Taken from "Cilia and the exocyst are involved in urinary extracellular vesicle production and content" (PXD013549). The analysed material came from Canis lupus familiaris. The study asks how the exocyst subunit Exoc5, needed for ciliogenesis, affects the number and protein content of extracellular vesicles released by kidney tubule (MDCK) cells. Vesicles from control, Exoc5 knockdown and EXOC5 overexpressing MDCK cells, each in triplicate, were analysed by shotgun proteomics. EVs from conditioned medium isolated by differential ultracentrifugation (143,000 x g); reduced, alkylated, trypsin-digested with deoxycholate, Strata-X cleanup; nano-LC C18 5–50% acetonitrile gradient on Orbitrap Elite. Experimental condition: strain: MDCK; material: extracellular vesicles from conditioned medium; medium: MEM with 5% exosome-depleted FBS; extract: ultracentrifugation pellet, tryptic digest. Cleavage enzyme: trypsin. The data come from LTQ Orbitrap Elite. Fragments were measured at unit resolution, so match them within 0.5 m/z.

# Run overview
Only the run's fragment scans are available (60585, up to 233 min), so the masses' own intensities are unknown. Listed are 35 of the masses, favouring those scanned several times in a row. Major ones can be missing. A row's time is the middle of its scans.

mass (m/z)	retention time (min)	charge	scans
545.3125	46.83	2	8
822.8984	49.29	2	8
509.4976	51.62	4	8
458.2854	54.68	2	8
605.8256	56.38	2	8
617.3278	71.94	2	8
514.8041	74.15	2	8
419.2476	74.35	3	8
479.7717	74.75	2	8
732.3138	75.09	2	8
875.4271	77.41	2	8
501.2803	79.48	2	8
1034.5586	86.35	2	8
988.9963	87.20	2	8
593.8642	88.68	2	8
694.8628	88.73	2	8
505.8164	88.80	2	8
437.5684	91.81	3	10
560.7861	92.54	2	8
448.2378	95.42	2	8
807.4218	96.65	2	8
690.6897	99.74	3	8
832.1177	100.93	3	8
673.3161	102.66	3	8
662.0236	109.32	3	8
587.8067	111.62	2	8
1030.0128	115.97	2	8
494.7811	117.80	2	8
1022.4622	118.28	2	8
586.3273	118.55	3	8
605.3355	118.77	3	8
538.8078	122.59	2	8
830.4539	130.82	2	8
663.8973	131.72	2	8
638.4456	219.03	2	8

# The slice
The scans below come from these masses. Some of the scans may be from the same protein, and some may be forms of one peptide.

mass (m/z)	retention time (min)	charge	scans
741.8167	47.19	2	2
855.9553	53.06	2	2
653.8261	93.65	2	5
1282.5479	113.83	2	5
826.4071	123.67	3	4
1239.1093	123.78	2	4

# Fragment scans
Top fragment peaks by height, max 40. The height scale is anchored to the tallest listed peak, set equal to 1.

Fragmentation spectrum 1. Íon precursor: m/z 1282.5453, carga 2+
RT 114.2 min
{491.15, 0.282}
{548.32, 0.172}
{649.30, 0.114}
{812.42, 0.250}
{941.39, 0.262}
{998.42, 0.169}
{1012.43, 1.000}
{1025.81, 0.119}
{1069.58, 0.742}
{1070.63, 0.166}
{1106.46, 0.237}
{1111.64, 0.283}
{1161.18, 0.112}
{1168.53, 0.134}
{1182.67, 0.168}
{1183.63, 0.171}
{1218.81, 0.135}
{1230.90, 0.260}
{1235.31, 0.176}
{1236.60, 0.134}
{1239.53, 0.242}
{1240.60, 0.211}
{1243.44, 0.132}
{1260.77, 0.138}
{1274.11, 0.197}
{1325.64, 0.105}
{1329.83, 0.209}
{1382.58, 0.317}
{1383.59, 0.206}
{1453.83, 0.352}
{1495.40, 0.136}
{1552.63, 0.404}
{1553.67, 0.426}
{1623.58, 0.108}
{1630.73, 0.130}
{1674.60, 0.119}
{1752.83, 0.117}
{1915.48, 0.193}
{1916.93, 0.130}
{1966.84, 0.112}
Ions assigned: 491.15 -> y4, 649.30 -> y6 +SA, 812.42 -> y7 +Y, 941.39 -> y8 +E, 1012.43 -> y9 +A, 1111.64 -> y10 +V, 1182.67 -> y11 +A, 1329.83 -> y12 +F, 1674.60 -> y15 +TDE, 1966.84 -> y17 +YE, 1106.46 -> b8, 1235.31 -> b9 +E, 1382.58 -> b10 +F, 1453.83 -> b11 +A, 1552.63 -> b12 +V, 1623.58 -> b13 +A, 1752.83 -> b14 +E, 1383.59 -> b10 iso1, 1553.67 -> b12 iso1
Sequence: (+57.02)-VYDYYETDEFAVAEYSAPC(+57.02)SK (fair)
Protein: Alpha-2-macroglobulin (A2M, Q7SIH1, Bos taurus), a common contaminant, if the peptide is right

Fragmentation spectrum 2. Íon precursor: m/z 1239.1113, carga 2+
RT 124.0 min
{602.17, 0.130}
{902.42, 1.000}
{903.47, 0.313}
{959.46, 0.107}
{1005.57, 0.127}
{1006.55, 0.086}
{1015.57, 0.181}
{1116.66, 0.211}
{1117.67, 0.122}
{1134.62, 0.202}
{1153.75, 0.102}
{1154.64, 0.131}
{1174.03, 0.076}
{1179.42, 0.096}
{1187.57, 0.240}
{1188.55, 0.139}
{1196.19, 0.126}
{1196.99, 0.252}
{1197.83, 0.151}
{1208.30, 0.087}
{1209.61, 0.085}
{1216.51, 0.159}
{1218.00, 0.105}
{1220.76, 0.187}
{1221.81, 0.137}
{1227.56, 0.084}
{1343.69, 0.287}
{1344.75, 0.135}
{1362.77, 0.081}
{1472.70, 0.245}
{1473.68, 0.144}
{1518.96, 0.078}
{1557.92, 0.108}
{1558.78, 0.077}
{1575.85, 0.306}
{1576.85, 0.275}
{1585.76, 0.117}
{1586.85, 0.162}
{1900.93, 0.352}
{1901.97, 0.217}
Ions assigned: 902.42 -> y8, 1015.57 -> y9 +L, 1343.69 -> y12 +VQT, 1472.70 -> y13 +E, 1585.76 -> y14 +L, 1900.93 -> y17 +PFA, 1005.57 -> b8, 1134.62 -> b9 +E, 1575.85 -> b13, 1227.56 -> y11-NH3, 1557.92 -> b13-H2O, 1116.66 -> y10 or b9-H2O, 903.47 -> y8 iso1, 1006.55 -> b8 iso1, 1344.75 -> y12 iso1, 1473.68 -> y13 iso1, 1576.85 -> b13 iso1
Sequence: (+57.02)-KDEFPFALEVQTLPQTC(+57.02)DGPK (speculative) or K(+57.02)DEFPFALEVQTLPQTC(+57.02)DGPK (speculative)
Protein: Alpha-2-macroglobulin (A2M, Q7SIH1, Bos taurus), a common contaminant, if the peptide is right

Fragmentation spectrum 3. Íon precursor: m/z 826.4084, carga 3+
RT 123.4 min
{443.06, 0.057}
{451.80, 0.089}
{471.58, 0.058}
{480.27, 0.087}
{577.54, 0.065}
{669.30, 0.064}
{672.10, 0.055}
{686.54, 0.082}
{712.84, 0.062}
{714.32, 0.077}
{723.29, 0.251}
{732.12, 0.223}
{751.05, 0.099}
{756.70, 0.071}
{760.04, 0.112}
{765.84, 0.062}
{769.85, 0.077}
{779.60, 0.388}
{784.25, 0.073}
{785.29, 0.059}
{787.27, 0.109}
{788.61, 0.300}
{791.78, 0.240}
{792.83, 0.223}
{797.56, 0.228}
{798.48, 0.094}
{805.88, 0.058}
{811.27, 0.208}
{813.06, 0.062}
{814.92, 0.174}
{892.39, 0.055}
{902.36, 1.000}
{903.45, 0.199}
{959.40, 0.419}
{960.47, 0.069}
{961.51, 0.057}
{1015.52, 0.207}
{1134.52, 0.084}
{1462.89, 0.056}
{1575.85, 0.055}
Ions assigned: 902.36 -> y8, 451.80 -> y8++, 1015.52 -> y9 +L, 892.39 -> b7, 1134.52 -> b9 +LE, 1462.89 -> b12 +VQT, 732.12 -> b12++, 1575.85 -> b13 +L, 788.61 -> b13++, 787.27 -> y7-H2O, 779.60 -> b13-H2O++, 723.29 -> b12-NH3++ or b12-H2O++, 903.45 -> y8 iso1
Sequence: (+57.02)-KDEFPFALEVQTLPQTC(+57.02)DGPK (speculative) or K(+57.02)DEFPFALEVQTLPQTC(+57.02)DGPK (speculative)
Protein: Alpha-2-macroglobulin (A2M, Q7SIH1, Bos taurus), a common contaminant, if the peptide is right

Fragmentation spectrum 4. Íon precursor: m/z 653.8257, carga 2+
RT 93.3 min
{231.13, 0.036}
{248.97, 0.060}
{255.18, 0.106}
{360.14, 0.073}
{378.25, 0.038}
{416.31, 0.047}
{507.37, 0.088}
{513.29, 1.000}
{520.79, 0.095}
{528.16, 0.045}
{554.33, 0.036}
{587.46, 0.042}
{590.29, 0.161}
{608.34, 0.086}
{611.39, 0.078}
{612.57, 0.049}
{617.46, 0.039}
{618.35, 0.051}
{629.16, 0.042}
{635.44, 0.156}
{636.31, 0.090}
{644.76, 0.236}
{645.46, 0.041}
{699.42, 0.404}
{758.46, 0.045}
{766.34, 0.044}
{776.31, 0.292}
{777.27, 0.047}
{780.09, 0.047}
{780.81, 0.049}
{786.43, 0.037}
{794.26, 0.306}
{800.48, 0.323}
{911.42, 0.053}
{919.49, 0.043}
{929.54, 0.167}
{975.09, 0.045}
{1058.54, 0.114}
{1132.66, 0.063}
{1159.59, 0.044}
Ions assigned: 416.31 -> y3 +QIR, 513.29 -> y4 +P, 699.42 -> y5 +W, 800.48 -> y6 +T, 929.54 -> y7 +E, 1058.54 -> y8 +E, 1159.59 -> y9 +T, 378.25 -> b3 +FTE, 507.37 -> b4 +E, 608.34 -> b5 +T, 794.26 -> b6 +W, 1132.66 -> b9 +PQI, 911.42 -> y7-H2O, 520.79 -> y8-H2O++, 231.13 -> b2-H2O, 360.14 -> b3-H2O, 590.29 -> b5-H2O, 776.31 -> b6-H2O, 766.34 -> a6, 644.76 -> p-H2O++, 777.27 -> b6-H2O iso1
Sequence: FTEETWPQIR (firm)
Protein: apyrase (ENTPD3, A0A8C0RIZ1)

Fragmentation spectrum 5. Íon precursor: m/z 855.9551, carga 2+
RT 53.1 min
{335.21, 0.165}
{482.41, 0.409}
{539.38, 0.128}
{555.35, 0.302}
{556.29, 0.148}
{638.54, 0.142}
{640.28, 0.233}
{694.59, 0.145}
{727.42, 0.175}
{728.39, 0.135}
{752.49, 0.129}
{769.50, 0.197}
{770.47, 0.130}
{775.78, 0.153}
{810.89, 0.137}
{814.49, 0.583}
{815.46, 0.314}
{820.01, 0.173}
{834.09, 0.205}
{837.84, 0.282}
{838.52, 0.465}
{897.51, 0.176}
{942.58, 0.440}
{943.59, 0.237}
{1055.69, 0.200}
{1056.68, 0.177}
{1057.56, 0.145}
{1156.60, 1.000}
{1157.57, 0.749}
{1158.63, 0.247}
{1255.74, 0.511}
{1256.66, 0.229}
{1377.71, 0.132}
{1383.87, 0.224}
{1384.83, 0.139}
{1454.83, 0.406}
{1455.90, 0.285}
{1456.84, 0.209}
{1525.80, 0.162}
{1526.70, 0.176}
Ions assigned: 335.21 -> y3 +STK, 482.41 -> y4 +F, 640.28 -> y6 +GT, 727.42 -> y7 +S, 814.49 -> y8 +S, 942.58 -> y9 +Q, 1055.69 -> y10 +I, 1156.60 -> y11 +T, 1255.74 -> y12 +V, 1383.87 -> y13 +Q, 1454.83 -> y14 +A, 1525.80 -> y15 +A, 555.35 -> b5, 769.50 -> b7 +TI, 897.51 -> b8 +Q, 638.54 -> b6-H2O, 752.49 -> b7-NH3, 556.29 -> b5 iso1, 815.46 -> y8 iso1, 943.59 -> y9 iso1, 1157.57 -> y11 iso1, 1256.66 -> y12 iso1, 1384.83 -> y13 iso1, 1455.90 -> y14 iso1, 1526.70 -> y15 iso1
Sequence: (+57.02)-KAAQVTIQSSGTFSTK (fair) or K(+57.02)AAQVTIQSSGTFSTK (speculative)
Protein: Alpha-2-macroglobulin (A2M, Q7SIH1, Bos taurus), a common contaminant

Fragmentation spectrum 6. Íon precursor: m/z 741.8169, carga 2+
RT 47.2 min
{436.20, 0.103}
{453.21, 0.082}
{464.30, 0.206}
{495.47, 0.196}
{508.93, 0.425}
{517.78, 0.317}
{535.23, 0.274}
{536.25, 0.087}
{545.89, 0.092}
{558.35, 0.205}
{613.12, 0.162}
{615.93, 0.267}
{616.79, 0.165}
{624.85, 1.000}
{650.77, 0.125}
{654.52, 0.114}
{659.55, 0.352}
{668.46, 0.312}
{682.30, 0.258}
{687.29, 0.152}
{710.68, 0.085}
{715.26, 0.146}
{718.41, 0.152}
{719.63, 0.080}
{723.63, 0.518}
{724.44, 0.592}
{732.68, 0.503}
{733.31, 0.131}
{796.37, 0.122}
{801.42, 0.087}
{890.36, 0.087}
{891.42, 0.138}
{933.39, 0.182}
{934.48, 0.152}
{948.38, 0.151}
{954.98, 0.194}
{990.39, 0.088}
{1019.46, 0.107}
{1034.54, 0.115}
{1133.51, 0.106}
Ions assigned: 687.29 -> y6, 801.42 -> y7 +N, 948.38 -> y8 +F, 1019.46 -> y9 +A, 464.30 -> b4, 535.23 -> b5 +A, 682.30 -> b6 +F, 796.37 -> b7 +N, 933.39 -> b8 +H, 1034.54 -> b9 +T, 517.78 -> b9++, 1133.51 -> b10 +V, 624.85 -> b11++ +D, 668.46 -> b12++ +S, 436.20 -> a4, 732.68 -> p-H2O++, 536.25 -> b5 iso1
Sequence: (-17.03)-QSQHAFNHTVDSE (firm)
Protein: apyrase (ENTPD3, A0A8C0RIZ1)

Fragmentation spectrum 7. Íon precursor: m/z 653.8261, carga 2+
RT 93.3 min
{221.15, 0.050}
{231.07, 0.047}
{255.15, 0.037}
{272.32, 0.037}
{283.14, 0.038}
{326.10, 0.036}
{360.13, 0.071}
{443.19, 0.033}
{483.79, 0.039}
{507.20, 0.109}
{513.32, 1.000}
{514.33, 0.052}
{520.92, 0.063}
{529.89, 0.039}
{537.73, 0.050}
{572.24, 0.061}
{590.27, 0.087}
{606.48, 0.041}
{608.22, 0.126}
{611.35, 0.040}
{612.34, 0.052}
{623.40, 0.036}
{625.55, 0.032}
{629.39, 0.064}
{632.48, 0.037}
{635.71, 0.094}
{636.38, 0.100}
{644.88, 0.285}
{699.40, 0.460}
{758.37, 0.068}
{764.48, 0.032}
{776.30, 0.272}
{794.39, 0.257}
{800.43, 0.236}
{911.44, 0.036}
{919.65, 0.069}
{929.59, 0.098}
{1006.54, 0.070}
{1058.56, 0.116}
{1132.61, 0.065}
Same precursor as scan 4 and at about the same time. Shared peaks include that scan's b5, b6, b9, y4, y5, y6, y7 and y8.
Ions assigned: 513.32 -> y4, 699.40 -> y5 +W, 800.43 -> y6 +T, 929.59 -> y7 +E, 1058.56 -> y8 +E, 529.89 -> y8++, 507.20 -> b4, 608.22 -> b5 +T, 794.39 -> b6 +W, 1132.61 -> b9 +PQI, 911.44 -> y7-H2O, 231.07 -> b2-H2O, 360.13 -> b3-H2O, 590.27 -> b5-H2O, 776.30 -> b6-H2O, 221.15 -> a2, 644.88 -> p-H2O++, 514.33 -> y4 iso1
Sequence: FTEETWPQIR (firm)
Protein: apyrase (ENTPD3, A0A8C0RIZ1)

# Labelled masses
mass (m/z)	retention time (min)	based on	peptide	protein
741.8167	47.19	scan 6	(-17.03)-QSQHAFNHTVDSE	ENTPD3
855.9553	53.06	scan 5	(+57.02)-KAAQVTIQSSGTFSTK (site uncertain)	A2M of Bos taurus, a contaminant
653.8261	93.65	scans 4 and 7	FTEETWPQIR	ENTPD3
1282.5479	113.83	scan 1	(+57.02)-VYDYYETDEFAVAEYSAPC(+57.02)SK (uncertain)	A2M of Bos taurus, a contaminant, if the peptide is right
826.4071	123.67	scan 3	(+57.02)-KDEFPFALEVQTLPQTC(+57.02)DGPK (only a guess)	A2M of Bos taurus, a contaminant, if the peptide is right
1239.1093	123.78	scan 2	(+57.02)-KDEFPFALEVQTLPQTC(+57.02)DGPK (only a guess)	A2M of Bos taurus, a contaminant, if the peptide is right

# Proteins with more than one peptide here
- Scans 4, 6 and 7: 2 peptides of apyrase (ENTPD3, A0A8C0RIZ1). These scans cover residues 438-447 and 517-529 of its 529 residues.